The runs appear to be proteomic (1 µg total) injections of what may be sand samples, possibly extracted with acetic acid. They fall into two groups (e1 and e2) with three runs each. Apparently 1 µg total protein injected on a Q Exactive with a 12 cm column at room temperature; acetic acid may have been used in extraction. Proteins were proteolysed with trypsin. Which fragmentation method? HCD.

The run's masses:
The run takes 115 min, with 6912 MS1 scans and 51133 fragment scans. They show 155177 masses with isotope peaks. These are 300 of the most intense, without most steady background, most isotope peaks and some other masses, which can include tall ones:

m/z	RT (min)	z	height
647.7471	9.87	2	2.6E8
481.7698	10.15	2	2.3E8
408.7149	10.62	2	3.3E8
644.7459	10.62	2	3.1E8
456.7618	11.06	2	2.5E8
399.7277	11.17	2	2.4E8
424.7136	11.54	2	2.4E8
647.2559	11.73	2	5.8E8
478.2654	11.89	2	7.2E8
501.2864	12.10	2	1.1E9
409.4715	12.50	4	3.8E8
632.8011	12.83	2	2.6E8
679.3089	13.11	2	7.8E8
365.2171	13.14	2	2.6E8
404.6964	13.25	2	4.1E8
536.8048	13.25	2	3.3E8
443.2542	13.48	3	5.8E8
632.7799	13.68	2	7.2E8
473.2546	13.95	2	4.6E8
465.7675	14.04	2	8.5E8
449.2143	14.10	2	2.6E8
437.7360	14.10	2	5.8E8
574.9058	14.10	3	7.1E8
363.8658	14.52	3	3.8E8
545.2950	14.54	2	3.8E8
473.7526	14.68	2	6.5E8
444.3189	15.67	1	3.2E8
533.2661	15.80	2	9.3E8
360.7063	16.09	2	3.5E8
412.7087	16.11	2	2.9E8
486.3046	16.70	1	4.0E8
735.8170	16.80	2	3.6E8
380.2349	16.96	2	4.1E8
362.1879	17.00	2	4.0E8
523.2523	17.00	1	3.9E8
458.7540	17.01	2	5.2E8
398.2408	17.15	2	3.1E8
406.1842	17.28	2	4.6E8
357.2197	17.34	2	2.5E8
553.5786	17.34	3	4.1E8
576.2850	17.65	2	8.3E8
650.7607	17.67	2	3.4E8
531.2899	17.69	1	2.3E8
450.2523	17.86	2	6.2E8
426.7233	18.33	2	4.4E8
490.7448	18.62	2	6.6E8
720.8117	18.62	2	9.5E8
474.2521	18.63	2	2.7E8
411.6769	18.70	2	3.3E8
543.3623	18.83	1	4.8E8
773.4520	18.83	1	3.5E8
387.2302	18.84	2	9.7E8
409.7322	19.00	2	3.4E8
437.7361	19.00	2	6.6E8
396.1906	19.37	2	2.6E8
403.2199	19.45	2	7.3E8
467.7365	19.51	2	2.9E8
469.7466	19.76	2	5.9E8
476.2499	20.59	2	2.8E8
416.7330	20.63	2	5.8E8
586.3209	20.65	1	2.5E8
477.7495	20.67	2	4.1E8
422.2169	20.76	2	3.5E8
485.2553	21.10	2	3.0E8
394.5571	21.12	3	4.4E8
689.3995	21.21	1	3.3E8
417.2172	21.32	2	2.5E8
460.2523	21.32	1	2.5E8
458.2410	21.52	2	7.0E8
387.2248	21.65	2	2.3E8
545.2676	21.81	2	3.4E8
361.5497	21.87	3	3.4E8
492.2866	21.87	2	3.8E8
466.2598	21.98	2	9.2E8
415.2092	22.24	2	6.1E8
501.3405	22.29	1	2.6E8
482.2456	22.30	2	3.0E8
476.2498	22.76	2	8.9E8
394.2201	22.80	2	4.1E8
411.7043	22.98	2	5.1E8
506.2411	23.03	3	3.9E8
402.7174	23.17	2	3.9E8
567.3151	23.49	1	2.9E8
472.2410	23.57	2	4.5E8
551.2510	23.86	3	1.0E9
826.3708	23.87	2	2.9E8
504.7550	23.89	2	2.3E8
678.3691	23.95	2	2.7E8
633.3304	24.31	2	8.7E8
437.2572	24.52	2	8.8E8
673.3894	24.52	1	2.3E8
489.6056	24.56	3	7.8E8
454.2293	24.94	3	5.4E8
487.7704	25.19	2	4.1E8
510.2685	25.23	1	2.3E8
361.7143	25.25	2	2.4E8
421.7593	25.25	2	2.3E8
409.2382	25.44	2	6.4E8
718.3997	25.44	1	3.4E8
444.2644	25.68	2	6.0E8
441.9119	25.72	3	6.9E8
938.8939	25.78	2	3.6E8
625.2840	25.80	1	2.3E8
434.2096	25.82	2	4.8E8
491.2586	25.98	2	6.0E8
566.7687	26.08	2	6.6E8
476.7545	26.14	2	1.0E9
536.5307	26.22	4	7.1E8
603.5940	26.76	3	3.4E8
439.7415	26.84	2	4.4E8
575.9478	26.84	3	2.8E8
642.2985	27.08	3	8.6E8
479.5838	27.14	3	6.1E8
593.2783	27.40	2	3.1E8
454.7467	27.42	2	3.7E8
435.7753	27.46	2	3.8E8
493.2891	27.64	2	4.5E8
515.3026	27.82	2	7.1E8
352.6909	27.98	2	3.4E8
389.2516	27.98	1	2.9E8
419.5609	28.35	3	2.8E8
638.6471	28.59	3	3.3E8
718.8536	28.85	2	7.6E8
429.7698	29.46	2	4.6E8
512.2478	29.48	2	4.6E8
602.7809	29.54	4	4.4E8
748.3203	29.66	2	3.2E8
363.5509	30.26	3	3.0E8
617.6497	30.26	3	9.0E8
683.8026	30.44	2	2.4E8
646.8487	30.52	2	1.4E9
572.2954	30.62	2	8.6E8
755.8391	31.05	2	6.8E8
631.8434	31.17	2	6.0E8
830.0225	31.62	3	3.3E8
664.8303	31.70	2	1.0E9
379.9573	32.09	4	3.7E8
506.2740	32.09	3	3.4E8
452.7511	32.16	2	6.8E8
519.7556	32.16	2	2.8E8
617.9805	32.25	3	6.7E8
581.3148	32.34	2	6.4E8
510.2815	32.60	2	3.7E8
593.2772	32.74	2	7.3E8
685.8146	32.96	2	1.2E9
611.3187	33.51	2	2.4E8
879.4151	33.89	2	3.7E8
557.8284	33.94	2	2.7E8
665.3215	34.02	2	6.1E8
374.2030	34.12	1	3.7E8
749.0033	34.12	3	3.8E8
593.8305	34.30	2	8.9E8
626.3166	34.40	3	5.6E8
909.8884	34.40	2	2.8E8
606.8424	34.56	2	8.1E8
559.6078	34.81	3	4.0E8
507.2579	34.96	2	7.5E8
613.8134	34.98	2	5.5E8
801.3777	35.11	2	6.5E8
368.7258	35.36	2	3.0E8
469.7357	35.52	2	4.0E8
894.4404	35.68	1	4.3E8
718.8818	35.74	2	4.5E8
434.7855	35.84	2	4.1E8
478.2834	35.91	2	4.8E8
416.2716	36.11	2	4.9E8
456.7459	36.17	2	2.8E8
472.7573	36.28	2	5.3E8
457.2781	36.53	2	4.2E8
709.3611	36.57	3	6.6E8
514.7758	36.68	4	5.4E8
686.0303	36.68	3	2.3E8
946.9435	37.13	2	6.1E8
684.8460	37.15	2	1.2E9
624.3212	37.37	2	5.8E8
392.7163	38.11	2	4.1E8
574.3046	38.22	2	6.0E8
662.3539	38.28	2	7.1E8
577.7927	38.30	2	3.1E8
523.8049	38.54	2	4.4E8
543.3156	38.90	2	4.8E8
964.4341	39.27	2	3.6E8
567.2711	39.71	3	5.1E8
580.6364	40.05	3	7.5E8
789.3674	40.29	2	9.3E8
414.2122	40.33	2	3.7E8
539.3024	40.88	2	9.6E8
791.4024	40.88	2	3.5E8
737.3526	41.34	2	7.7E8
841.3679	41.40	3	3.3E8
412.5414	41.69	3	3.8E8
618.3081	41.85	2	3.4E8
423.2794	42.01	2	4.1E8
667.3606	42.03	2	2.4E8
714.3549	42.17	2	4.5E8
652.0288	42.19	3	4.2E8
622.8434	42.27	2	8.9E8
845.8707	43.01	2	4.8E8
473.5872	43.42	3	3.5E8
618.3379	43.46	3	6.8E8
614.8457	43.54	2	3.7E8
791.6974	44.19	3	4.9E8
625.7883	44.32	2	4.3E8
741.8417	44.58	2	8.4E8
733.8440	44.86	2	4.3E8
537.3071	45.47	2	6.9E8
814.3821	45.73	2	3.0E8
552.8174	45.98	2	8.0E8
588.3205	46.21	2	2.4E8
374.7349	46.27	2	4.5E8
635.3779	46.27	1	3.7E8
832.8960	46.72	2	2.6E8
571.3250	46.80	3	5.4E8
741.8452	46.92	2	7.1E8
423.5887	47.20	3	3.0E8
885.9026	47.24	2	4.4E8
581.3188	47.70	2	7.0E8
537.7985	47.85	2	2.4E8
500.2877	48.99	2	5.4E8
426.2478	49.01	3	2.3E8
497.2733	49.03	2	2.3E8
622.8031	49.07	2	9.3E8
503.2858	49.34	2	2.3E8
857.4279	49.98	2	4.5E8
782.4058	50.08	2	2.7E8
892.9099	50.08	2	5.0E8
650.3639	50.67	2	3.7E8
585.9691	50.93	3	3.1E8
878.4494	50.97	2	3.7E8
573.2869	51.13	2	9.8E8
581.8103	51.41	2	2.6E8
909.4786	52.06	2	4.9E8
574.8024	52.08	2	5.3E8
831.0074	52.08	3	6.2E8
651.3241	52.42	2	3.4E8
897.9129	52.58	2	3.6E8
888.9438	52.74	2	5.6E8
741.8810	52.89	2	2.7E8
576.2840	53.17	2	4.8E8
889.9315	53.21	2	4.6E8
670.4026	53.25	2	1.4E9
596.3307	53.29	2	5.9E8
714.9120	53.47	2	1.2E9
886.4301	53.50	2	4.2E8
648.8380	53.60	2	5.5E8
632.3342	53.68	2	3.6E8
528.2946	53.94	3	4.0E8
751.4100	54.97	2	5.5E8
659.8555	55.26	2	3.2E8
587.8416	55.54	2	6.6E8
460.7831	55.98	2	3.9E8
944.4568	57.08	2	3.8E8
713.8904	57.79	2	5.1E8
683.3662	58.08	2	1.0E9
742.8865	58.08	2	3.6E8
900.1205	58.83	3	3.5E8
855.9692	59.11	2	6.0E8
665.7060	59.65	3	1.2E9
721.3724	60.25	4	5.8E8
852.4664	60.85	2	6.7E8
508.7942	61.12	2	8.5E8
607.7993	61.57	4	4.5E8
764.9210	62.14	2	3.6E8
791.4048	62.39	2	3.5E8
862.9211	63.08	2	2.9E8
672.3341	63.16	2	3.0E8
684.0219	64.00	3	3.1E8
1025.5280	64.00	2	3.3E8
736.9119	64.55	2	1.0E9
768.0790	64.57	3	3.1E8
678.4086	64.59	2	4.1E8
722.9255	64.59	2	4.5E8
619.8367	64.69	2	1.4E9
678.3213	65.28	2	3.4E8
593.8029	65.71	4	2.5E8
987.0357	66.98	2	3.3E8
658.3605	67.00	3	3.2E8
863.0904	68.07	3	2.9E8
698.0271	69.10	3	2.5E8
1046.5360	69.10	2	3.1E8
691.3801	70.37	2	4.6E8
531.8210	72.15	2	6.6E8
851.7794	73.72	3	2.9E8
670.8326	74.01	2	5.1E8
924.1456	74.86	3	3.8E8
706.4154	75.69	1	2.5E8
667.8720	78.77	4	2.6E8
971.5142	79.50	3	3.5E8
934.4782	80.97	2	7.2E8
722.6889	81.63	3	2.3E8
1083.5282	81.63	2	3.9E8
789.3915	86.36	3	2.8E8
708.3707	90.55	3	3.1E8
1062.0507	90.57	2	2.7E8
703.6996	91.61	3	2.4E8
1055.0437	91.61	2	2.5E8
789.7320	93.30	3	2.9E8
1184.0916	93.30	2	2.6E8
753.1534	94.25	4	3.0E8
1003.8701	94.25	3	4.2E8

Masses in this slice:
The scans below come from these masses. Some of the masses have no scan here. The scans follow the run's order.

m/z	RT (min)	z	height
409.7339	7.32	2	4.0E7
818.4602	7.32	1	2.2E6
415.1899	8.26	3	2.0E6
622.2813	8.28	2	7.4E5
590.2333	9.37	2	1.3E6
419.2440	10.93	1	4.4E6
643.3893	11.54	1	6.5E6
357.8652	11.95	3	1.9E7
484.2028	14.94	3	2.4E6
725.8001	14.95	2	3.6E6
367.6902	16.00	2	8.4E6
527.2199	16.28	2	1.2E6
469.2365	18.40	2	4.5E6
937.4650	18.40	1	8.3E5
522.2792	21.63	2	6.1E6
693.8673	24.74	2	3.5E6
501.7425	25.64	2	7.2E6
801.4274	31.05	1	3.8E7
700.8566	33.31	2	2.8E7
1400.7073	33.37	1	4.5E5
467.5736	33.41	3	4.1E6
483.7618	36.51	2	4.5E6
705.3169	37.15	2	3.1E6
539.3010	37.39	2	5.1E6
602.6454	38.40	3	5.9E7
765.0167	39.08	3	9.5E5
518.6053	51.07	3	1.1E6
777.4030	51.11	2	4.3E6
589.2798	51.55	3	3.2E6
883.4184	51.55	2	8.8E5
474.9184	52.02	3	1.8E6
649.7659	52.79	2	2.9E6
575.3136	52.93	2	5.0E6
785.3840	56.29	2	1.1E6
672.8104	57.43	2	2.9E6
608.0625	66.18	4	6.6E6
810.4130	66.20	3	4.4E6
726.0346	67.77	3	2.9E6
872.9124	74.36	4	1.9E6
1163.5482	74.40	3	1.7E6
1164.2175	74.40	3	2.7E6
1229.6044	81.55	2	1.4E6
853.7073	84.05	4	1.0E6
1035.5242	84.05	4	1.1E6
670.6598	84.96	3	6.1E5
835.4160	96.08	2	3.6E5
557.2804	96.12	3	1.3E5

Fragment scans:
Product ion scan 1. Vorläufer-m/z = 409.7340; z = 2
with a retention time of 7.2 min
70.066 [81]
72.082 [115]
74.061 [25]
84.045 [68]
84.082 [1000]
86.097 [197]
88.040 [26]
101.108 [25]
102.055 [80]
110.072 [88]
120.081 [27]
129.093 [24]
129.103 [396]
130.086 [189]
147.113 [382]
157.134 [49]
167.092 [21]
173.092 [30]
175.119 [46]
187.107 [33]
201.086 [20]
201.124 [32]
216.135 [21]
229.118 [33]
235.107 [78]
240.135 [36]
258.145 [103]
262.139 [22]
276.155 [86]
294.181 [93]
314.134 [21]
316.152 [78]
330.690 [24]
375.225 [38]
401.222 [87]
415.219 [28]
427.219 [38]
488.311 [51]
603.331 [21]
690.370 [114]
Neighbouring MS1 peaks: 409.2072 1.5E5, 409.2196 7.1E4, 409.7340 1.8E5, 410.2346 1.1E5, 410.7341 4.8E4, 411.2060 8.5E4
Ranked matches: {"KSDLVEK": "secure"}
Annotated peaks:
mz,ion
147.113,y1
276.155,y2
375.225,y3
488.311,y4
603.331,y5
690.370,y6
216.135,b2
129.103,y1-H2O
130.086,y1-NH3
258.145,y2-H2O
314.134,b3-NH3
427.219,b4-NH3
101.108,a1
401.222,prec-NH3^2
316.152,internal SDL
415.219,internal SDLV
72.082,immonium V
84.045,immonium E-H2O
84.082,immonium K-NH3
86.097,immonium L/I
88.040,immonium D
102.055,immonium E

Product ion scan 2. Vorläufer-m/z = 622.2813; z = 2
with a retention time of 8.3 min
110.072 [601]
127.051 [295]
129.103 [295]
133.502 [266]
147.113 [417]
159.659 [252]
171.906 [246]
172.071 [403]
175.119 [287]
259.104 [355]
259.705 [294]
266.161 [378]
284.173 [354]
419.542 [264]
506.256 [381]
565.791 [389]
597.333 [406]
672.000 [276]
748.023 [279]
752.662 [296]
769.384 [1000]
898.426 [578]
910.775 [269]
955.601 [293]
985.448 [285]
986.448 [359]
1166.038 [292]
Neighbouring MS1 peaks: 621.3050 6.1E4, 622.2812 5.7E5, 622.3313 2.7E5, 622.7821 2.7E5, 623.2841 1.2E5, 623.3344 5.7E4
Ranked matches: {"GGGSSEGDAELHK": "secure"}
Annotated peaks:
mz,ion
147.113,y1
284.173,y2
597.333,y5
769.384,y7
898.426,y8
985.448,y9
172.071,b3
259.104,b4
129.103,y1-H2O
266.161,y2-H2O
110.072,immonium H

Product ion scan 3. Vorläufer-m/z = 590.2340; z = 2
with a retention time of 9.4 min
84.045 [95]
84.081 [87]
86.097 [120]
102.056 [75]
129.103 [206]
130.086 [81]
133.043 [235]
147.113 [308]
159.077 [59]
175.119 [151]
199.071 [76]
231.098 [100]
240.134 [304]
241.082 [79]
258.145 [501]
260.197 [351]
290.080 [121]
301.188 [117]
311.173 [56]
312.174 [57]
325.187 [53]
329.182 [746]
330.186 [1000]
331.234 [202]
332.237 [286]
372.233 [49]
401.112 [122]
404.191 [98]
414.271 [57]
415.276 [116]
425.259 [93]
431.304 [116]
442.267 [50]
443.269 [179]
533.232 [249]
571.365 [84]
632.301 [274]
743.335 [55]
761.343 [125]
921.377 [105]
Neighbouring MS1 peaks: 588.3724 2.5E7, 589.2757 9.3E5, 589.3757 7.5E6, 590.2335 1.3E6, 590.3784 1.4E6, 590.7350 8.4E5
Ranked matches: {"EEC[Carbamidomethyl]EVENDR": "secure"}
Annotated peaks:
mz,ion
175.119,y1
404.191,y3
533.232,y4
632.301,y5
761.343,y6
921.377,y7
743.335,y6-H2O
241.082,b2-H2O
401.112,b3-H2O
102.056,a1
231.098,a2
84.045,immonium E-H2O
133.043,immonium C(cam)

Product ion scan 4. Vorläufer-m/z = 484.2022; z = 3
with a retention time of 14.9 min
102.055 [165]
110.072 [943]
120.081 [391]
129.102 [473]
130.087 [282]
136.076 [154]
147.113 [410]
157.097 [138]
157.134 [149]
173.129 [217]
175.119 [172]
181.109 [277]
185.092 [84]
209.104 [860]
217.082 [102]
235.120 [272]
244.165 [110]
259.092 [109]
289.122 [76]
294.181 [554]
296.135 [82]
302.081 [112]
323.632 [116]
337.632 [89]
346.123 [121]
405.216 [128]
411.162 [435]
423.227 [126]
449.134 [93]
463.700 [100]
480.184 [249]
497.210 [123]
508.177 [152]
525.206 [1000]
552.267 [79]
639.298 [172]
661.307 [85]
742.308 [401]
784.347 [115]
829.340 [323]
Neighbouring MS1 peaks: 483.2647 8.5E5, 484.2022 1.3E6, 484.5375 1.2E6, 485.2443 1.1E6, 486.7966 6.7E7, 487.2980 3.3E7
Ranked matches: {"HASDNPSCSEEFK": "secure"}
Annotated peaks:
mz,ion
147.113,y1
294.181,y2
423.227,y3
552.267,y4
639.298,y5
742.308,y6
829.340,y7
463.700,y8^2
209.104,b2
296.135,b3
411.162,b4
525.206,b5
129.102,y1-H2O
130.087,y1-NH3
405.216,y3-H2O
508.177,b5-NH3
181.109,a2
497.210,a5
157.097,internal PS-CO
185.092,internal PS
217.082,internal SE
259.092,internal EE
346.123,internal SEE
449.134,internal CSEE
102.055,immonium E
110.072,immonium H
120.081,immonium F

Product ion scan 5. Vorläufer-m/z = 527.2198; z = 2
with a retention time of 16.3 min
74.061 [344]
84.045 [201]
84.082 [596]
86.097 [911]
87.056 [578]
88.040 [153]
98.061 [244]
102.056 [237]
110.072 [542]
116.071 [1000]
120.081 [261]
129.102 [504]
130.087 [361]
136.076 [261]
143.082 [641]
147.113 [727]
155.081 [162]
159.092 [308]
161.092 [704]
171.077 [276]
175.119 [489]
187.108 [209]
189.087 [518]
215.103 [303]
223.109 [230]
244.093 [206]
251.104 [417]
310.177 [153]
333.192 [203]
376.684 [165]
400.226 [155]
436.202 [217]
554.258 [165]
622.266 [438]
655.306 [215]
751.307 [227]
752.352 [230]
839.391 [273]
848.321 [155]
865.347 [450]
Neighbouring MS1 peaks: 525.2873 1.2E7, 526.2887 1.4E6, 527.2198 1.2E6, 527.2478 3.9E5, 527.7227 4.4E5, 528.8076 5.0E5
Ranked matches: {"STNEGECWK": "secure"}
Annotated peaks:
mz,ion
147.113,y1
333.192,y2
436.202,y3
622.266,y5
751.307,y6
865.347,y7
189.087,b2
129.102,y1-H2O
130.087,y1-NH3
848.321,y7-NH3
171.077,b2-H2O
161.092,a2
74.061,immonium T
84.045,immonium E-H2O
84.082,immonium K-NH3
87.056,immonium N
102.056,immonium E
159.092,immonium W

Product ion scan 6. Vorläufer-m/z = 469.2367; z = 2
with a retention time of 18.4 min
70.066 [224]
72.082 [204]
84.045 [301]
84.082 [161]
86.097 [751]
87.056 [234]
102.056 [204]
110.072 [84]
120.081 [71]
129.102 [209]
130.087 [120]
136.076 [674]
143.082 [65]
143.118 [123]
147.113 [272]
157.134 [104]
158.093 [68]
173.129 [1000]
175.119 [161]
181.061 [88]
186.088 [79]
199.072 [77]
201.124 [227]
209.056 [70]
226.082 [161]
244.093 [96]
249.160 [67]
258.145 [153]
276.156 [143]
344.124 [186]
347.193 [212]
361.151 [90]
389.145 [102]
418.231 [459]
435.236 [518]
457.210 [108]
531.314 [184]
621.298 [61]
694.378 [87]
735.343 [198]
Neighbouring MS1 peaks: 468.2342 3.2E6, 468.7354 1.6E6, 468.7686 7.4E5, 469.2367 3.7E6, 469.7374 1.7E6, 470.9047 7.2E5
Ranked matches: {"ENYLAAEK": "secure"}
Annotated peaks:
mz,ion
147.113,y1
276.156,y2
347.193,y3
418.231,y4
531.314,y5
694.378,y6
244.093,b2
129.102,y1-H2O
130.087,y1-NH3
258.145,y2-H2O
226.082,b2-H2O
389.145,b3-H2O
102.056,a1
143.082,internal AA
84.045,immonium E-H2O
84.082,immonium K-NH3
86.097,immonium L/I
87.056,immonium N
136.076,immonium Y

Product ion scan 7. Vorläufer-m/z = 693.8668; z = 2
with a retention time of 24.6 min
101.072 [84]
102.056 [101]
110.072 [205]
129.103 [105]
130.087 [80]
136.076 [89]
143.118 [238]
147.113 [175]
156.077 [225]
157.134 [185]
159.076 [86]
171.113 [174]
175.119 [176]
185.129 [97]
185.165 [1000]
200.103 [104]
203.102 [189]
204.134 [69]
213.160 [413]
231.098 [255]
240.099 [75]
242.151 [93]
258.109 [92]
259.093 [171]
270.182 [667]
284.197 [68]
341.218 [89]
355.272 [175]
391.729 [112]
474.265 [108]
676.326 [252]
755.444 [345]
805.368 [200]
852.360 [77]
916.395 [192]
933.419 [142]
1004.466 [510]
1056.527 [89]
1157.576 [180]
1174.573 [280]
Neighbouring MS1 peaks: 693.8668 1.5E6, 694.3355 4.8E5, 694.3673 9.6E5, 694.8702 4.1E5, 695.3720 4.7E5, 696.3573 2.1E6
Ranked matches: {"VIGIAQESDNNVK": "secure"}
Annotated peaks:
mz,ion
147.113,y1
474.265,y4
676.326,y6
805.368,y7
933.419,y8
1004.466,y9
1174.573,y11
213.160,b2
270.182,b3
129.103,y1-H2O
130.087,y1-NH3
916.395,y8-NH3
185.165,a2
143.118,internal IG-CO
157.134,internal IA-CO
171.113,internal IG
185.129,internal IA
200.103,internal AQ
240.099,internal QE-H2O
242.151,internal GIA
258.109,internal QE
284.197,internal IGI
101.072,immonium Q
102.056,immonium E

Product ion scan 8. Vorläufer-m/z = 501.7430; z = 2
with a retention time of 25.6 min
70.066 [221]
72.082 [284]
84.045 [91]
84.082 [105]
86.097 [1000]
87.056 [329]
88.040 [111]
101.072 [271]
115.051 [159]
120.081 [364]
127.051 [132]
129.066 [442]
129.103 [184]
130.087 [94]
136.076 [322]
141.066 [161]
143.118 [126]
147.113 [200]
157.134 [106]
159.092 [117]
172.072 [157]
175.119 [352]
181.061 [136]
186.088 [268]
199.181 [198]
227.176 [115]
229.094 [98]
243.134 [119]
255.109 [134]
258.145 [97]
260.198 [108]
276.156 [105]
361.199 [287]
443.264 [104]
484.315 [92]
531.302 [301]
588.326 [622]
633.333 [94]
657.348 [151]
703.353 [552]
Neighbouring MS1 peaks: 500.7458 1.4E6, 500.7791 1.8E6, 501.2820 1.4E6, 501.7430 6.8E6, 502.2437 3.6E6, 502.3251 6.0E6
Ranked matches: {"AGGNN[Deamidated]GGLWR": "secure"}
Annotated peaks:
mz,ion
175.119,y1
361.199,y2
531.302,y4
588.326,y5
703.353,y6
129.066,b2
186.088,b3
101.072,a2
115.051,internal GG
172.072,internal GN
229.094,internal GGN
86.097,immonium L/I
87.056,immonium N
159.092,immonium W

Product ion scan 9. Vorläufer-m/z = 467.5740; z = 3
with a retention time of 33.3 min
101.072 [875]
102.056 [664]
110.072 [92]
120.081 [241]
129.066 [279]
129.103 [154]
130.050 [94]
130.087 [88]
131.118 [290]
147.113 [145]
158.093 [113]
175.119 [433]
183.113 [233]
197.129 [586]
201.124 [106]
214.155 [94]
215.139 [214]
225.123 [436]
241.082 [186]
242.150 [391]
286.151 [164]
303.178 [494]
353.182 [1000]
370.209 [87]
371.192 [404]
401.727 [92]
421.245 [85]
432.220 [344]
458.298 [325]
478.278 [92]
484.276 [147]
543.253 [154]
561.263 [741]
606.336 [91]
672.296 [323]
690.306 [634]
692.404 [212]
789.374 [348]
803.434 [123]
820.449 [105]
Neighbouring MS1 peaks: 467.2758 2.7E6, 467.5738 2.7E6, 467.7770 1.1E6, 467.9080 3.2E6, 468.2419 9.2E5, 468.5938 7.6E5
Ranked matches: {"ELQLQVEEEQR": "secure"}
Annotated peaks:
mz,ion
175.119,y1
303.178,y2
432.220,y3
561.263,y4
690.306,y5
789.374,y6
371.192,b3
484.276,b4
158.093,y1-NH3
286.151,y2-NH3
543.253,y4-H2O
672.296,y5-H2O
225.123,b2-H2O
353.182,b3-H2O
102.056,a1
215.139,a2
214.155,internal LQ-CO
242.150,internal LQ
370.209,internal QLQ
101.072,immonium Q

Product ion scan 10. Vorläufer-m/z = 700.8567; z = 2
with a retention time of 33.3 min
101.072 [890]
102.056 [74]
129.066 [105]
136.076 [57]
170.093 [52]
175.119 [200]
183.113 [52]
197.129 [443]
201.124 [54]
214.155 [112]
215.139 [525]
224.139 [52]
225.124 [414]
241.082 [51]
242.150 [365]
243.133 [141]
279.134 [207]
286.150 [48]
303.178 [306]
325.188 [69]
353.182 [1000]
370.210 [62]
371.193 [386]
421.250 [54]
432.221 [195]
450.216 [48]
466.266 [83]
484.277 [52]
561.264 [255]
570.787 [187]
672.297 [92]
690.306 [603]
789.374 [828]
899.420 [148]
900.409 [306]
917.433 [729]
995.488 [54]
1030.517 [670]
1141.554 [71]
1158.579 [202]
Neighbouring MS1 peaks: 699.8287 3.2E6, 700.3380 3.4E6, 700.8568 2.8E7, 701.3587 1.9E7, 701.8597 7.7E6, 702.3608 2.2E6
The same neutral mass as scan 9, at another charge and at about the same time. Shared peaks include that scan's b3, b4, y1, y2, y3, y4, y5 and y6.
Ranked matches: {"ELQLQVEEEQR": "secure"}
Annotated peaks:
mz,ion
175.119,y1
303.178,y2
432.221,y3
561.264,y4
690.306,y5
789.374,y6
917.433,y7
1030.517,y8
1158.579,y9
243.133,b2
371.193,b3
484.277,b4
286.150,y2-NH3
672.297,y5-H2O
899.420,y7-H2O
900.409,y7-NH3
450.216,y7-H2O^2
1141.554,y9-NH3
570.787,y9-H2O^2
225.124,b2-H2O
353.182,b3-H2O
466.266,b4-H2O
102.056,a1
215.139,a2
214.155,internal LQ-CO
242.150,internal LQ
370.210,internal QLQ
101.072,immonium Q

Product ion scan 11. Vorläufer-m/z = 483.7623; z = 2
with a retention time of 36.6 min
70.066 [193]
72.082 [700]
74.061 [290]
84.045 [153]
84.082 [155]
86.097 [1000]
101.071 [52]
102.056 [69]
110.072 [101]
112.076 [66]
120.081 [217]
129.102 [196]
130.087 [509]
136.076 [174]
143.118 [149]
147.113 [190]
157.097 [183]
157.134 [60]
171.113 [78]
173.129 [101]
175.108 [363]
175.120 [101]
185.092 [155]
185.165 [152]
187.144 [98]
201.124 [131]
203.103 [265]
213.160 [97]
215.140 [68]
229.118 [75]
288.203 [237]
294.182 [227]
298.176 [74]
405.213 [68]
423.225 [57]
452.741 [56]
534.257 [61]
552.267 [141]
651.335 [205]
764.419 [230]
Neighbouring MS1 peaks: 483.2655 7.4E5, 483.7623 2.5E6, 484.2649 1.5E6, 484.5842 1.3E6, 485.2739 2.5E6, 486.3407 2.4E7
Ranked matches: {"TTLVEEFK": "secure"}
Annotated peaks:
mz,ion
147.113,y1
294.182,y2
423.225,y3
552.267,y4
651.335,y5
764.419,y6
203.103,b2
129.102,y1-H2O
130.087,y1-NH3
405.213,y3-H2O
534.257,y4-H2O
185.092,b2-H2O
298.176,b3-H2O
74.061,a1
175.108,a2
185.165,internal LV-CO
187.144,internal TL-CO
201.124,internal VE-CO
213.160,internal LV
215.140,internal TL
229.118,internal VE
72.082,immonium V
84.045,immonium E-H2O
84.082,immonium K-NH3
86.097,immonium L/I
102.056,immonium E
120.081,immonium F

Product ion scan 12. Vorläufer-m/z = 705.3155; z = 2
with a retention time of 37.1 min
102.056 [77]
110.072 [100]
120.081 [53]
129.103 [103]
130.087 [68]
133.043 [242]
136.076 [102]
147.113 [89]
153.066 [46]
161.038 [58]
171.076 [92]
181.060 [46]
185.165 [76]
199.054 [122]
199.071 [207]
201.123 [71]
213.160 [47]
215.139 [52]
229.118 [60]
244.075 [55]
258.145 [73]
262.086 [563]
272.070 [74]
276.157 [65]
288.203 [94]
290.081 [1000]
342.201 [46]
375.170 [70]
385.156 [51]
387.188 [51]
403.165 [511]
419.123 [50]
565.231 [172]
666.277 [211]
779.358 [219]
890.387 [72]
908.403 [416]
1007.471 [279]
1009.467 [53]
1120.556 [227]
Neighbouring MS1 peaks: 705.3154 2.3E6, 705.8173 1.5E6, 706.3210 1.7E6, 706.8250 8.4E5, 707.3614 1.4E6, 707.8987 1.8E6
Ranked matches: {"C[Carbamidomethyl]ELVELTC[Carbamidomethyl]EEK": "probable"}
Annotated peaks:
mz,ion
147.113,y1
276.157,y2
565.231,y4
666.277,y5
779.358,y6
908.403,y7
1007.471,y8
1120.556,y9
290.081,b2
403.165,b3
129.103,y1-H2O
130.087,y1-NH3
258.145,y2-H2O
387.188,y3-H2O
890.387,y7-H2O
272.070,b2-H2O
385.156,b3-H2O
133.043,a1
262.086,a2
375.170,a3
185.165,internal LV-CO
201.123,internal VE-CO
213.160,internal LV
215.139,internal LT
229.118,internal VE
342.201,internal ELV
419.123,internal C[Carbamidomethyl]EE
102.056,immonium E

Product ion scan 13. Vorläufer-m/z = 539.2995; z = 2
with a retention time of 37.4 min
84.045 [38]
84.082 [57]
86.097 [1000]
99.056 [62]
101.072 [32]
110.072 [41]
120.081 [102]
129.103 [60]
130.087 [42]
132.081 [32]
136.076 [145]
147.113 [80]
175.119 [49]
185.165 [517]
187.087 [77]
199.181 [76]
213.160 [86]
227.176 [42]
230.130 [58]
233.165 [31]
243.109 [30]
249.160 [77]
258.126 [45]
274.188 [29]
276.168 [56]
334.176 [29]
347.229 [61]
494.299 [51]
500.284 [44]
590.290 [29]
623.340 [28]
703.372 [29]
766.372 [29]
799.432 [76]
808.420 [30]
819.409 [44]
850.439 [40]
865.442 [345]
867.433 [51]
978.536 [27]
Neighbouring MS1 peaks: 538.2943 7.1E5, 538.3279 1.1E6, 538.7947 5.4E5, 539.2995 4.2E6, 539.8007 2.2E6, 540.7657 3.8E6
Ranked matches: {"VIGGQEFSLK": "secure"}
Annotated peaks:
mz,ion
147.113,y1
347.229,y3
494.299,y4
623.340,y5
808.420,y7
865.442,y8
213.160,b2
129.103,y1-H2O
130.087,y1-NH3
185.165,a2
243.109,internal GGQ
84.045,immonium E-H2O
84.082,immonium K-NH3
86.097,immonium L/I
101.072,immonium Q
120.081,immonium F

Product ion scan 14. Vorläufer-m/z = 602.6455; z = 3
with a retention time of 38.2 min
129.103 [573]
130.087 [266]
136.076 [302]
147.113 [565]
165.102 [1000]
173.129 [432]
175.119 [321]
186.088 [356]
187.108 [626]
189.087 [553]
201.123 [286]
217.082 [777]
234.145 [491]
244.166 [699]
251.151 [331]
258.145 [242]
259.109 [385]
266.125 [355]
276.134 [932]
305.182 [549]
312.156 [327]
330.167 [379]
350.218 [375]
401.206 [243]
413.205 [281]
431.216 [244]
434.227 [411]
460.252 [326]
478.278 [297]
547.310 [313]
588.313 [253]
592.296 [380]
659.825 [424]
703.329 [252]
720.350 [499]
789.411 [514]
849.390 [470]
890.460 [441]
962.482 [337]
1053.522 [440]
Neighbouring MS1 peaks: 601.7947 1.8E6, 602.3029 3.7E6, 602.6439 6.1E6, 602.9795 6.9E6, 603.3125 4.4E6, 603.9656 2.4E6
Ranked matches: {"FQVLHQYTGNALEASK": "secure"}
Annotated peaks:
mz,ion
147.113,y1
234.145,y2
305.182,y3
434.227,y4
547.310,y5
789.411,y8
890.460,y9
1053.522,y10
659.825,y12^2
276.134,b2
129.103,y1-H2O
130.087,y1-NH3
259.109,b2-NH3
350.218,internal VLH
401.206,internal LEAS
478.278,internal QVLH
136.076,immonium Y
Apparently also in the isolation window: SEITVNAQLEQSTEQK, 3+, precursor 602.30. Ions: b2 217.082, b3 330.167, b4 431.216, y5 592.296, y6 720.350, y7 849.390, y8 962.482

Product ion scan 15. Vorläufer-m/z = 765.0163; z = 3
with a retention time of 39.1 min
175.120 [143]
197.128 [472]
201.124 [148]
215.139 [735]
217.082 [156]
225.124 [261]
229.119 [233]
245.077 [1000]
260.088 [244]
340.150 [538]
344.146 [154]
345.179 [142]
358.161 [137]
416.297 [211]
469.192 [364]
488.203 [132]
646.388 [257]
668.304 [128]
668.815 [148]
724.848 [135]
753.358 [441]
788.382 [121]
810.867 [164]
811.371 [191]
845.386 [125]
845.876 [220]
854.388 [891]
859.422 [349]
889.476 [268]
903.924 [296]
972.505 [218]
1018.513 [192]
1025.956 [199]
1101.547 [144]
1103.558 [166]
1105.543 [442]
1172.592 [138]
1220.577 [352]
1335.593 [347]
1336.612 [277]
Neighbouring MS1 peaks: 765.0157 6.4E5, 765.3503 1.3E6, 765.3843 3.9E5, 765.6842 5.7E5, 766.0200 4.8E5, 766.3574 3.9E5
Ranked matches: {"ELDEVSDGLDDSENETELRK": "secure"}
Annotated peaks:
mz,ion
416.297,y3
646.388,y5
889.476,y7
1018.513,y8
1105.543,y9
1220.577,y10
1335.593,y11
668.304,y11^2
724.848,y12^2
753.358,y13^2
810.867,y14^2
854.388,y15^2
903.924,y16^2
1025.956,y18^2
358.161,b3
845.386,y15-H2O^2
845.876,y15-NH3^2
225.124,b2-H2O
340.150,b3-H2O
469.192,b4-H2O
215.139,a2
201.124,internal LD-CO
217.082,internal SE
229.119,internal LD
245.077,internal DE
260.088,internal SDG
344.146,internal DEV
811.371,y14^2 isotope

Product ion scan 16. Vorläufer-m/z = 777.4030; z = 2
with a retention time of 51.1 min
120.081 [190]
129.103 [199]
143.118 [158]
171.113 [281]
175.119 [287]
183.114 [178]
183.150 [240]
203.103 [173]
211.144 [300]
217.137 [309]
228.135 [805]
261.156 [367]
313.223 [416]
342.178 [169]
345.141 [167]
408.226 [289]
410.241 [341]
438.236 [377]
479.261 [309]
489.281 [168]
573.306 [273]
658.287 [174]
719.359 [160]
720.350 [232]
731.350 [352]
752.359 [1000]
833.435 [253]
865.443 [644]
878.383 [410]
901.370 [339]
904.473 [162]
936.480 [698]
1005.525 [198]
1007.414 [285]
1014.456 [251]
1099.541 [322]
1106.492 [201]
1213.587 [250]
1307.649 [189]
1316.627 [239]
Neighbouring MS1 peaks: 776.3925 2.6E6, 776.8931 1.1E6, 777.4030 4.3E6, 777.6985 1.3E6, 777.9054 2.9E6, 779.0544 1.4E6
Ranked matches: {"LGGLNYAIGSEAFNK": "secure"}
Annotated peaks:
mz,ion
261.156,y2
408.226,y3
479.261,y4
752.359,y7
865.443,y8
936.480,y9
1099.541,y10
1213.587,y11
171.113,b2
228.135,b3
129.103,y1-H2O
438.236,b5-NH3
143.118,a2
342.178,internal GGLN
345.141,internal GSEA
120.081,immonium F

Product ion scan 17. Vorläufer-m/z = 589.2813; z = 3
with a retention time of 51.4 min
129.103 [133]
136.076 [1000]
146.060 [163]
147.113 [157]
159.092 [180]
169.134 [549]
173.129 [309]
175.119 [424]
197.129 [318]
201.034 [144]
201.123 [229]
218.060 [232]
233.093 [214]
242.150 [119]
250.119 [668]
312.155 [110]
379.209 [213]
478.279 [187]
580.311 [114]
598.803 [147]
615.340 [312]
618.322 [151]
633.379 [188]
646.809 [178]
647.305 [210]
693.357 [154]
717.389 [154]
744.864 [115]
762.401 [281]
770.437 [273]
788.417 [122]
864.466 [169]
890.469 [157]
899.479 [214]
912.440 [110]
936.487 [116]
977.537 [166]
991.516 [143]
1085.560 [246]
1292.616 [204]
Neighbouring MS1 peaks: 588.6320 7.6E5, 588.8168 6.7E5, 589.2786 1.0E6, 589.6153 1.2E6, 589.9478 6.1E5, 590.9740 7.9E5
Ranked matches: {"NYPVDDATQFHVFGR": "secure"}
Annotated peaks:
mz,ion
175.119,y1
379.209,y3
478.279,y4
615.340,y5
762.401,y6
890.469,y7
991.516,y8
1292.616,y11
646.809,y11^2
744.864,y13^2
250.119,a2
169.134,internal PV-CO
197.129,internal PV
312.155,internal PVD
136.076,immonium Y
647.305,y11^2 isotope

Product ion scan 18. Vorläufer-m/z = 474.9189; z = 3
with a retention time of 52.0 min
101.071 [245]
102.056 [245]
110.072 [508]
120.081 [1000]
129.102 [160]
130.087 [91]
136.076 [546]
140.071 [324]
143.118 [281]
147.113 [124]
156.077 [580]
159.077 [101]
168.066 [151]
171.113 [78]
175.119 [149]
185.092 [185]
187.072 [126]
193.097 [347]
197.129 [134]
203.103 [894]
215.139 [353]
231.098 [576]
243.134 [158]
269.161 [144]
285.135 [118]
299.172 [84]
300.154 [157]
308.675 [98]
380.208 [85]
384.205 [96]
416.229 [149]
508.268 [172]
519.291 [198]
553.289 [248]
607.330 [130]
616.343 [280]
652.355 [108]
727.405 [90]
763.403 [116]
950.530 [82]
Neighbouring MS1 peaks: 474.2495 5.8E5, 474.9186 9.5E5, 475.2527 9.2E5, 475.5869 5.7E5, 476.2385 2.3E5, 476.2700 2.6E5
Ranked matches: {"TEIEGLQVHFLH": "secure"}
Annotated peaks:
mz,ion
156.077,y1
269.161,y2
416.229,y3
553.289,y4
652.355,y5
950.530,y8
231.098,b2
203.103,a2
143.118,internal GL-CO
159.077,internal EG-CO
171.113,internal GL
187.072,internal EG
215.139,internal EI-CO
243.134,internal EI
285.135,internal HF
299.172,internal GLQ
300.154,internal IEG
384.205,internal VHF
101.071,immonium Q
102.056,immonium E
110.072,immonium H
120.081,immonium F

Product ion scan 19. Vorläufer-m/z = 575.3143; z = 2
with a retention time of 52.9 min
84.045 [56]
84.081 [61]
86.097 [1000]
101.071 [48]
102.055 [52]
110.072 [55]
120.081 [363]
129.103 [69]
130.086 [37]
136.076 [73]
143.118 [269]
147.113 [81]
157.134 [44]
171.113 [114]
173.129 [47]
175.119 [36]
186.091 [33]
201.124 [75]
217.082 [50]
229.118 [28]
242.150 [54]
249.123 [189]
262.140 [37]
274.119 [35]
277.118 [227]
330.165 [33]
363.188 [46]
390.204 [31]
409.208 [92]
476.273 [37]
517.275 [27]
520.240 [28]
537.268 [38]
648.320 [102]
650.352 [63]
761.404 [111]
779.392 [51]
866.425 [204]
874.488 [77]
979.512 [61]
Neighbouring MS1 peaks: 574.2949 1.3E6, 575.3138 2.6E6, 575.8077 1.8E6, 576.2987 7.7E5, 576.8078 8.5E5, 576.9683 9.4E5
Ranked matches: {"GLISELQFDK": "secure"}
Annotated peaks:
mz,ion
147.113,y1
262.140,y2
409.208,y3
537.268,y4
650.352,y5
779.392,y6
390.204,y6^2
866.425,y7
979.512,y8
171.113,b2
129.103,y1-H2O
130.086,y1-NH3
520.240,y4-NH3
143.118,a2
173.129,internal IS-CO
201.124,internal IS
217.082,internal SE
242.150,internal LQ
330.165,internal ISE
84.045,immonium E-H2O
84.081,immonium K-NH3
86.097,immonium L/I
101.071,immonium Q
102.055,immonium E
120.081,immonium F

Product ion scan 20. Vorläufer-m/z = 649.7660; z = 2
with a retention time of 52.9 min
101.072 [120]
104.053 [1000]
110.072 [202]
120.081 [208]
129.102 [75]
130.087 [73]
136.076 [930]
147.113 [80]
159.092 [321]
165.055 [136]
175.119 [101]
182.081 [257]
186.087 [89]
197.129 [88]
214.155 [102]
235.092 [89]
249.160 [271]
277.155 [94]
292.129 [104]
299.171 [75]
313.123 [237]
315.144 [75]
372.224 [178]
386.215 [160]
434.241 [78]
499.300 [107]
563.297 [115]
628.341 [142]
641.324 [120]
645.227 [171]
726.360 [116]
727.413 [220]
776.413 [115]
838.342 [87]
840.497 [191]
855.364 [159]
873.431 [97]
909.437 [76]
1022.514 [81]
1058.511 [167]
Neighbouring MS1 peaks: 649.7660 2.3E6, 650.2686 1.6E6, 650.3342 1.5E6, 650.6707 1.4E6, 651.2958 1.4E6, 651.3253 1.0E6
Ranked matches: {"TC[Carbamidomethyl]DPNGPLMMY": "favoured"}
Annotated peaks:
mz,ion
182.081,y1
313.123,y2
645.227,b6
855.364,b8
838.342,b8-NH3
104.053,immonium M
136.076,immonium Y

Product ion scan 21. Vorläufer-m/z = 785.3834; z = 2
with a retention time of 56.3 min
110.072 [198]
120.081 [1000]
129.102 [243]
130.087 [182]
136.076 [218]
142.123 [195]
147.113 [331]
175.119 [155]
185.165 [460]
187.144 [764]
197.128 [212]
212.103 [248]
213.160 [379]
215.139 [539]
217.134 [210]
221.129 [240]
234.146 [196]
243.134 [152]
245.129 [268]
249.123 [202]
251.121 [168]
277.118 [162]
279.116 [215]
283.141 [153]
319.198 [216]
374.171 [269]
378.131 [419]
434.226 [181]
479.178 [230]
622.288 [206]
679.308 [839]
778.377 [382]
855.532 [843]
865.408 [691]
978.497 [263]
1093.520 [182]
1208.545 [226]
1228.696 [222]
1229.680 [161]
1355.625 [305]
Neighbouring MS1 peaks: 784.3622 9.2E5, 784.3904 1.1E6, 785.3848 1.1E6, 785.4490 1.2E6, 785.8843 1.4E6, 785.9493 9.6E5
Ranked matches: {"ITFDDLSVGGMDTAK": "probable"}
Annotated peaks:
mz,ion
147.113,y1
319.198,y3
434.226,y4
622.288,y6
679.308,y7
778.377,y8
865.408,y9
978.497,y10
1093.520,y11
1208.545,y12
1355.625,y13
215.139,b2
129.102,y1-H2O
130.087,y1-NH3
197.128,b2-H2O
187.144,a2
221.129,internal TF-CO
249.123,internal TF
378.131,internal FDD
479.178,internal TFDD
120.081,immonium F

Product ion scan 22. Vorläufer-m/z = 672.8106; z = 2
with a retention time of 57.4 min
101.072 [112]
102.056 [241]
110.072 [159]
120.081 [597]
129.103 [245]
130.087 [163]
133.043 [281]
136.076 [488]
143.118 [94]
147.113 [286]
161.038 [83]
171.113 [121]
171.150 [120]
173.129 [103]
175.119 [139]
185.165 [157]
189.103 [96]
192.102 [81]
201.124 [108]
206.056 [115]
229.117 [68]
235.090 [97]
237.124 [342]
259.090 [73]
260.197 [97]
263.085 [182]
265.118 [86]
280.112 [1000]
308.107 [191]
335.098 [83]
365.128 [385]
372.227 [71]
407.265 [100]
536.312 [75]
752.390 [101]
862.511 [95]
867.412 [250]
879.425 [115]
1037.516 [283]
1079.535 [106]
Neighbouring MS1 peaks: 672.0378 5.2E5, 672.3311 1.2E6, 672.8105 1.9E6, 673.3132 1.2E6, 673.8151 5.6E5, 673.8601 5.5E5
Ranked matches: {"C[Carbamidomethyl]FGIDSEEFLK": "secure"}
Annotated peaks:
mz,ion
147.113,y1
260.197,y2
407.265,y3
536.312,y4
752.390,y6
867.412,y7
1037.516,y9
308.107,b2
365.128,b3
129.103,y1-H2O
130.087,y1-NH3
133.043,a1
280.112,a2
143.118,internal GI-CO
171.113,internal GI
201.124,internal ID-CO
229.117,internal ID
102.056,immonium E
120.081,immonium F

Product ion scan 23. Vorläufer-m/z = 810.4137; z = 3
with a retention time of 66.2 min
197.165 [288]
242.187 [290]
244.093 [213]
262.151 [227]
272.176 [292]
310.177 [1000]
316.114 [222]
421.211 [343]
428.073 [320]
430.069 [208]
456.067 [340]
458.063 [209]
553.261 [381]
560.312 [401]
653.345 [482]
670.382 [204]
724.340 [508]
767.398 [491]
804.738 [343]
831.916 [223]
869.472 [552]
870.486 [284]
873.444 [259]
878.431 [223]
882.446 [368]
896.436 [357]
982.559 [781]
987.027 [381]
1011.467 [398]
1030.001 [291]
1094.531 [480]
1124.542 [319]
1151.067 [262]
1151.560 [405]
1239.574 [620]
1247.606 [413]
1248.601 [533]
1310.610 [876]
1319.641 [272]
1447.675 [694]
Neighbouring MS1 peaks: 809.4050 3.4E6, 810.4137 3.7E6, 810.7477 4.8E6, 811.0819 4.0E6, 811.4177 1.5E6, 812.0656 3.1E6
Ranked matches: {"KLEGEIQAIHADLDETLNEYK": "secure"}
Annotated peaks:
mz,ion
310.177,y2
553.261,y4
767.398,y6
896.436,y7
1011.467,y8
1124.542,y9
1239.574,y10
1310.610,y11
1447.675,y12
724.340,y12^2
1030.001,y18^2
1094.531,y19^2
1151.067,y20^2
242.187,b2
670.382,b6
869.472,b8
982.559,b9
560.312,b10^2
653.345,b12^2
831.916,b15^2
882.446,b16^2
421.211,y3-H2O
878.431,y7-H2O
873.444,b16-H2O^2
804.738,prec-NH3^3
244.093,internal NE
316.114,internal EGE
1151.560,y20^2 isotope

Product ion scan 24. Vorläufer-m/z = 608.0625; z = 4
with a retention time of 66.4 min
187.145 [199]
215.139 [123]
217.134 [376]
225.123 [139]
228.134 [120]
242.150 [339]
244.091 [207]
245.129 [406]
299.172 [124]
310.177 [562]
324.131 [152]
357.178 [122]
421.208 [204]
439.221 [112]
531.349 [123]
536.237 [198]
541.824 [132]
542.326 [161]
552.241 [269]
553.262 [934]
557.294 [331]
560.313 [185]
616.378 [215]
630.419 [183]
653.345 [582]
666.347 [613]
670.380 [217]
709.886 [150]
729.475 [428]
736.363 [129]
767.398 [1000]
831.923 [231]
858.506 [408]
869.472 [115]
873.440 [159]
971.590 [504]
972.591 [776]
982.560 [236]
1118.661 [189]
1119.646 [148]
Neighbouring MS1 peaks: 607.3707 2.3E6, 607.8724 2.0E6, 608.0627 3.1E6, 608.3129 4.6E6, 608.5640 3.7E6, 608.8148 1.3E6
Same neutral mass as scan 23, in a different charge state and at about the same time. The peaks in common include scan 23's b8, b9, b10^2, b12^2, b15^2, y2, y4 and y6.
Ranked matches: {"KLEGEIQAIHADLDETLNEYK": "secure"}
Annotated peaks:
mz,ion
310.177,y2
439.221,y3
553.262,y4
666.347,y5
767.398,y6
557.294,b5
670.380,b6
869.472,b8
982.560,b9
560.313,b10^2
653.345,b12^2
709.886,b13^2
831.923,b15^2
421.208,y3-H2O
536.237,y4-NH3
873.440,b16-H2O^2
187.145,internal TL-CO
215.139,internal TL
228.134,internal LN
244.091,internal NE
324.131,internal HAD
357.178,internal LNE
Apparently also in the isolation window: IQGWVVSLLAK, 2+, precursor 607.37. Ions: b2 242.150, b3 299.172, y5 531.349, y6 630.419, y9 972.591

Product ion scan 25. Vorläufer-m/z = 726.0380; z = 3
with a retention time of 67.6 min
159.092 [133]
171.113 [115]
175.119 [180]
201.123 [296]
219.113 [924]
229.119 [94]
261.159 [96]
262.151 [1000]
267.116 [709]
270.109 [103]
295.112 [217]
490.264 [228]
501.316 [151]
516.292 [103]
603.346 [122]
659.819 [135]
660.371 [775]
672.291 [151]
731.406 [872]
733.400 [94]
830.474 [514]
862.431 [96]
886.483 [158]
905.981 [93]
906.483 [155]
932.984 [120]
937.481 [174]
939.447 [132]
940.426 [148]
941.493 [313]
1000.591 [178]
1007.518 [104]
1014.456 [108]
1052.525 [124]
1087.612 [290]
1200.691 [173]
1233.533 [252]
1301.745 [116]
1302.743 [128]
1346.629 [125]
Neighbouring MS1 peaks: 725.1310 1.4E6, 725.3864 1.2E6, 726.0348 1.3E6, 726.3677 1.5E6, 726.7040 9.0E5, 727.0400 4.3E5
Ranked matches: {"YMAGNSNHTLSGIVAGIIDSR": "probable"}
Annotated peaks:
mz,ion
175.119,y1
262.151,y2
490.264,y4
603.346,y5
660.371,y6
731.406,y7
830.474,y8
1087.612,y11
1200.691,y12
1301.745,y13
905.981,y18^2
941.493,y19^2
295.112,b2
1233.533,b12
1346.629,b13
932.984,y19-NH3^2
267.116,a2
171.113,internal GI
201.123,internal LS
229.119,internal ID
906.483,y18^2 isotope
1302.743,y13 isotope

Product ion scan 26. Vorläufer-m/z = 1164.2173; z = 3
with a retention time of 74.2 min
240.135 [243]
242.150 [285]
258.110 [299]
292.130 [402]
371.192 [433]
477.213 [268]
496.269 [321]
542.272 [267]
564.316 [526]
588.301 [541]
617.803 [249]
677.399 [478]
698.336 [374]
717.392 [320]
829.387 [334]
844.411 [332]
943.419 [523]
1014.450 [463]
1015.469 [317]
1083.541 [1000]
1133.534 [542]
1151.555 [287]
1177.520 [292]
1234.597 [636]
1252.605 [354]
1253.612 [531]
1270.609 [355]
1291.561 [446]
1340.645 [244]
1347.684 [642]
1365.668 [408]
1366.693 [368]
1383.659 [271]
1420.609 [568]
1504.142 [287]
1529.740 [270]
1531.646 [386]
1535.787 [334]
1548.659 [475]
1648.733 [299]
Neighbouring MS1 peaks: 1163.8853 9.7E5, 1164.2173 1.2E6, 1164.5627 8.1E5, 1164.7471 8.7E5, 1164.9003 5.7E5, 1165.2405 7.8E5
Ranked matches: {"EIIHAISEEETIYQNAVQENYANMSDTTFK at M+2": "probable"}
Annotated peaks:
mz,ion
496.269,y4
698.336,y6
829.387,y7
943.419,y8
1014.450,y9
1177.520,y10
1291.561,y11
1420.609,y12
1548.659,y13
564.316,b5
677.399,b6
1151.555,b10
1252.605,b11
1365.668,b12
1531.646,y13-NH3
1133.534,b10-H2O
1234.597,b11-H2O
617.803,b11-H2O^2
1347.684,b12-H2O
258.110,internal QE
292.130,internal YQ
477.213,internal YQNA
1253.612,b11 isotope

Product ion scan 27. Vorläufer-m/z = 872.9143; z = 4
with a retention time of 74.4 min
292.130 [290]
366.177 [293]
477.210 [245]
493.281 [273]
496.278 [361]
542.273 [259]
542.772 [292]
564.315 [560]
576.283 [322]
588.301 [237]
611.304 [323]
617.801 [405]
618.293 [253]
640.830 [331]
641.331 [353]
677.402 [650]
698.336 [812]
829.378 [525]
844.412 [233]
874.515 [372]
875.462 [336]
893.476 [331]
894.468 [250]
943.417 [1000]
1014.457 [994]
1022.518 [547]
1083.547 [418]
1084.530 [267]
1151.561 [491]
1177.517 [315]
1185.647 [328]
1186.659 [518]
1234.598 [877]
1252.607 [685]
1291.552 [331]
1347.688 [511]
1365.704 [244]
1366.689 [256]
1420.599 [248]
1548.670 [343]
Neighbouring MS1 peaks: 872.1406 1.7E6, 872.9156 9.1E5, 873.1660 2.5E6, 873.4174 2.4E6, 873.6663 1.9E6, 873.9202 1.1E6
Ranked matches: {"EIIHAISEEETIYQNAVQENYANMSDTTFK": "secure"}
Annotated peaks:
mz,ion
496.278,y4
611.304,y5
698.336,y6
829.378,y7
943.417,y8
1014.457,y9
1177.517,y10
1291.552,y11
1420.599,y12
1548.670,y13
493.281,b4
564.315,b5
677.402,b6
893.476,b8
1022.518,b9
1151.561,b10
576.283,b10^2
1252.607,b11
1365.704,b12
875.462,b8-H2O
1234.598,b11-H2O
617.801,b11-H2O^2
1347.688,b12-H2O
292.130,internal YQ
477.210,internal YQNA

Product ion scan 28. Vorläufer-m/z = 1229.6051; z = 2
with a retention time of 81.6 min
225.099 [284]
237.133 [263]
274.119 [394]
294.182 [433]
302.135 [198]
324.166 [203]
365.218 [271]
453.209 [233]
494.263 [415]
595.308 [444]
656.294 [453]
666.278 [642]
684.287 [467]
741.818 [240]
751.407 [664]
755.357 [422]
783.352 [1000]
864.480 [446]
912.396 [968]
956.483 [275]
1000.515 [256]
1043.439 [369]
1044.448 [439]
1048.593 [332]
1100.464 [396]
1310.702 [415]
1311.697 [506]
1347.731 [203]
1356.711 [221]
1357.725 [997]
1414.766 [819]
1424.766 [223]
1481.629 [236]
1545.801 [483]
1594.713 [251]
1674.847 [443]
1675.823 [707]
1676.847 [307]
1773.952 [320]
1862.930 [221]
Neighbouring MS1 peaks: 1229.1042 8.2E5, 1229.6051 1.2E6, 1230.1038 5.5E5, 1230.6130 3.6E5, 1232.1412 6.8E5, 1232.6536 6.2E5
Ranked matches: {"SWWSHVEMGPPDAILGVTEAFK at M+1": "secure"}
Annotated peaks:
mz,ion
294.182,y2
365.218,y3
494.263,y4
595.308,y5
751.407,y7
864.480,y8
1048.593,y10
1357.725,y13
1414.766,y14
1545.801,y15
1674.847,y16
274.119,b2
684.287,b5
783.352,b6
912.396,b7
1043.439,b8
1100.464,b9
666.278,b5-H2O
656.294,a5
755.357,a6
225.099,internal SH
237.133,internal HV
302.135,internal TEA
324.166,internal SHV
453.209,internal SHVE
1044.448,b8 isotope

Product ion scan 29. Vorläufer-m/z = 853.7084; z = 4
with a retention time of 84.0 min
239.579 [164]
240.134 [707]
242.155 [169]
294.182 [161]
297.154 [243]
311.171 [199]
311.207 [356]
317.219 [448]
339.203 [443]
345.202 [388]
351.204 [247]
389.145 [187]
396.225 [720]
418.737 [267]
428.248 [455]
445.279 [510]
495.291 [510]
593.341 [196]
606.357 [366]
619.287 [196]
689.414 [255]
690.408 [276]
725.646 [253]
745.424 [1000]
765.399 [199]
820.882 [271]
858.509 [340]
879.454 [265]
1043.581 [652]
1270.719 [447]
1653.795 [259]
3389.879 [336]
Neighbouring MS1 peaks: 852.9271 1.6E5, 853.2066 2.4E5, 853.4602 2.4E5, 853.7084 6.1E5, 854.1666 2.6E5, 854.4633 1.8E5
Ranked matches: unknown

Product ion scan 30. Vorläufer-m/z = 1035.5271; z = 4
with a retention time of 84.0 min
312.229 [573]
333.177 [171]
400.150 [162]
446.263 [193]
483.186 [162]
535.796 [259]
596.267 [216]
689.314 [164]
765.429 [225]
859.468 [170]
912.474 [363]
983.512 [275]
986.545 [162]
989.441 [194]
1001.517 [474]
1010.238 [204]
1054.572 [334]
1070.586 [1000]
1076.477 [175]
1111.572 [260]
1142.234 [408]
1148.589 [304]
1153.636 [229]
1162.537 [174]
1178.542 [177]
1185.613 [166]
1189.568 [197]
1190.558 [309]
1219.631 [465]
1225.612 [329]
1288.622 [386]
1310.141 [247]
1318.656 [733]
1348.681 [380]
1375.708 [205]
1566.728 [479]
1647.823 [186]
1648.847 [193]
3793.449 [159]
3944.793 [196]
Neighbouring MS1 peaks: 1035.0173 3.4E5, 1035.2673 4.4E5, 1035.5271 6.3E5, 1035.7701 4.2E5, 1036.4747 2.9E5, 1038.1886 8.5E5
Ranked matches: {"VVLLGDGEEAQNYLPLDDTFYHSLVYDPNAQTLLADK at M+2": "probable"}
Annotated peaks:
mz,ion
333.177,y3
446.263,y4
1070.586,y10
535.796,y10^2
1185.613,y11
1348.681,y12
1318.656,y23^2
312.229,b3
912.474,b9
983.512,b10
1111.572,b11
1225.612,b12
1310.141,y23-NH3^2
765.429,b8-H2O
689.314,internal PLDDTF

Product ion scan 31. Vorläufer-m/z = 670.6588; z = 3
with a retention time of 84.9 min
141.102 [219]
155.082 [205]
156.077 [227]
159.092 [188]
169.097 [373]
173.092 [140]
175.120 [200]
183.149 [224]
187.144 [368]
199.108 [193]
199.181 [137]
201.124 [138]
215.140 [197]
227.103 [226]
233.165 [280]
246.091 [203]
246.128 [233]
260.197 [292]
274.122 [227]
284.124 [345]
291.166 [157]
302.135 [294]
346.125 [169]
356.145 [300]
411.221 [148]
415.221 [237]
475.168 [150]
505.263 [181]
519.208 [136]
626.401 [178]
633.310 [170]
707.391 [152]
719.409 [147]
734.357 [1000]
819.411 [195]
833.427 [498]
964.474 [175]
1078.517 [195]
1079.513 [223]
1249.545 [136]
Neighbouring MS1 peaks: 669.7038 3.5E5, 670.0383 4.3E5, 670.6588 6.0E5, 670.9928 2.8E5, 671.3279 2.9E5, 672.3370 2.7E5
Ranked matches: {"ATEILC[Carbamidomethyl]LMNMVTEDELK": "secure"}
Annotated peaks:
mz,ion
260.197,y2
633.310,y5
734.357,y6
833.427,y7
964.474,y8
1078.517,y9
173.092,b2
302.135,b3
415.221,b4
155.082,b2-H2O
284.124,b3-H2O
346.125,internal TED
475.168,internal TEDE
519.208,internal C[Carbamidomethyl]LMN
1079.513,y9 isotope

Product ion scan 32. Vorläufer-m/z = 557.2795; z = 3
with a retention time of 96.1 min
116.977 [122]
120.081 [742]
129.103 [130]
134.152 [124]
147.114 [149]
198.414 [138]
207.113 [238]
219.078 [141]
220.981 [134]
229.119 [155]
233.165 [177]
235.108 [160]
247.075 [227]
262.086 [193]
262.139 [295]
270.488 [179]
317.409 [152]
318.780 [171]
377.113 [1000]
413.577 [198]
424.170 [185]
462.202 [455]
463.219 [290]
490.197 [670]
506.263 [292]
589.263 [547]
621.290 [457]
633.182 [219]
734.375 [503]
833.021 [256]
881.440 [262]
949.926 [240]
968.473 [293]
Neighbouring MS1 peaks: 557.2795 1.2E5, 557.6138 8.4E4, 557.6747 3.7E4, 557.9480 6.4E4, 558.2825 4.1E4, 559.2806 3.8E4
Ranked matches: {"C[Carbamidomethyl]TDLVISFIDMLDK": "secure"}
Annotated peaks:
mz,ion
147.114,y1
262.139,y2
506.263,y4
621.290,y5
734.375,y6
881.440,y7
968.473,y8
262.086,b2
377.113,b3
490.197,b4
589.263,b5
129.103,y1-H2O
462.202,a4
207.113,internal SF-CO
219.078,internal DM-CO
229.119,internal DL
235.108,internal SF
247.075,internal DM
463.219,internal SFID
120.081,immonium F

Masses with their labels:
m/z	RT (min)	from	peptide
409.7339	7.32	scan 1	KSDLVEK
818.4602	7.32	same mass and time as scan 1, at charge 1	KSDLVEK
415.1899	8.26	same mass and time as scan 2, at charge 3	GGGSSEGDAELHK
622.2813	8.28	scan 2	GGGSSEGDAELHK
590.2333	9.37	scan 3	EEC[Carbamidomethyl]EVENDR
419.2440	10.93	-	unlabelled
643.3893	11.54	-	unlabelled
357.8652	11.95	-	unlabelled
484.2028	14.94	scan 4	HASDNPSCSEEFK
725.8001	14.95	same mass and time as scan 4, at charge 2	HASDNPSCSEEFK
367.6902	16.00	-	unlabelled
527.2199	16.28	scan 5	STNEGECWK
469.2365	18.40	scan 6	ENYLAAEK
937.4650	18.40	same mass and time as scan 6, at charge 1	ENYLAAEK
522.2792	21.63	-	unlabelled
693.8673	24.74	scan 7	VIGIAQESDNNVK
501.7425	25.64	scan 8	AGGNN[Deamidated]GGLWR
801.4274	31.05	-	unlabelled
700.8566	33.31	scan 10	ELQLQVEEEQR
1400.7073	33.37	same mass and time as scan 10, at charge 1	ELQLQVEEEQR
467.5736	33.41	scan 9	ELQLQVEEEQR
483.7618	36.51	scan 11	TTLVEEFK
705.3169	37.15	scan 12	C[Carbamidomethyl]ELVELTC[Carbamidomethyl]EEK
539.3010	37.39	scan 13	VIGGQEFSLK
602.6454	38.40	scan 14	FQVLHQYTGNALEASK
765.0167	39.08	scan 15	ELDEVSDGLDDSENETELRK
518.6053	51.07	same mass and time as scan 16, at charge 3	LGGLNYAIGSEAFNK
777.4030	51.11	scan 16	LGGLNYAIGSEAFNK
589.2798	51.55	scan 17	NYPVDDATQFHVFGR
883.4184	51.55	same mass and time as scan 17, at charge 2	NYPVDDATQFHVFGR
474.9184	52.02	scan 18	TEIEGLQVHFLH
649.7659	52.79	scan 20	TC[Carbamidomethyl]DPNGPLMMY (uncertain)
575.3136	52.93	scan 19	GLISELQFDK
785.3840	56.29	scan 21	ITFDDLSVGGMDTAK
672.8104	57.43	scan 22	C[Carbamidomethyl]FGIDSEEFLK
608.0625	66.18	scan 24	KLEGEIQAIHADLDETLNEYK
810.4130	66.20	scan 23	KLEGEIQAIHADLDETLNEYK
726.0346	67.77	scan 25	YMAGNSNHTLSGIVAGIIDSR
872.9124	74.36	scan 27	EIIHAISEEETIYQNAVQENYANMSDTTFK
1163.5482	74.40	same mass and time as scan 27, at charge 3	EIIHAISEEETIYQNAVQENYANMSDTTFK
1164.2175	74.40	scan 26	EIIHAISEEETIYQNAVQENYANMSDTTFK at M+2
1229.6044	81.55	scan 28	SWWSHVEMGPPDAILGVTEAFK at M+1
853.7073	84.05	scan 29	unlabelled
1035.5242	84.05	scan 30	VVLLGDGEEAQNYLPLDDTFYHSLVYDPNAQTLLADK at M+2
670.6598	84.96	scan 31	ATEILC[Carbamidomethyl]LMNMVTEDELK
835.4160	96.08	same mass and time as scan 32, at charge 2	C[Carbamidomethyl]TDLVISFIDMLDK
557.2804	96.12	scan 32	C[Carbamidomethyl]TDLVISFIDMLDK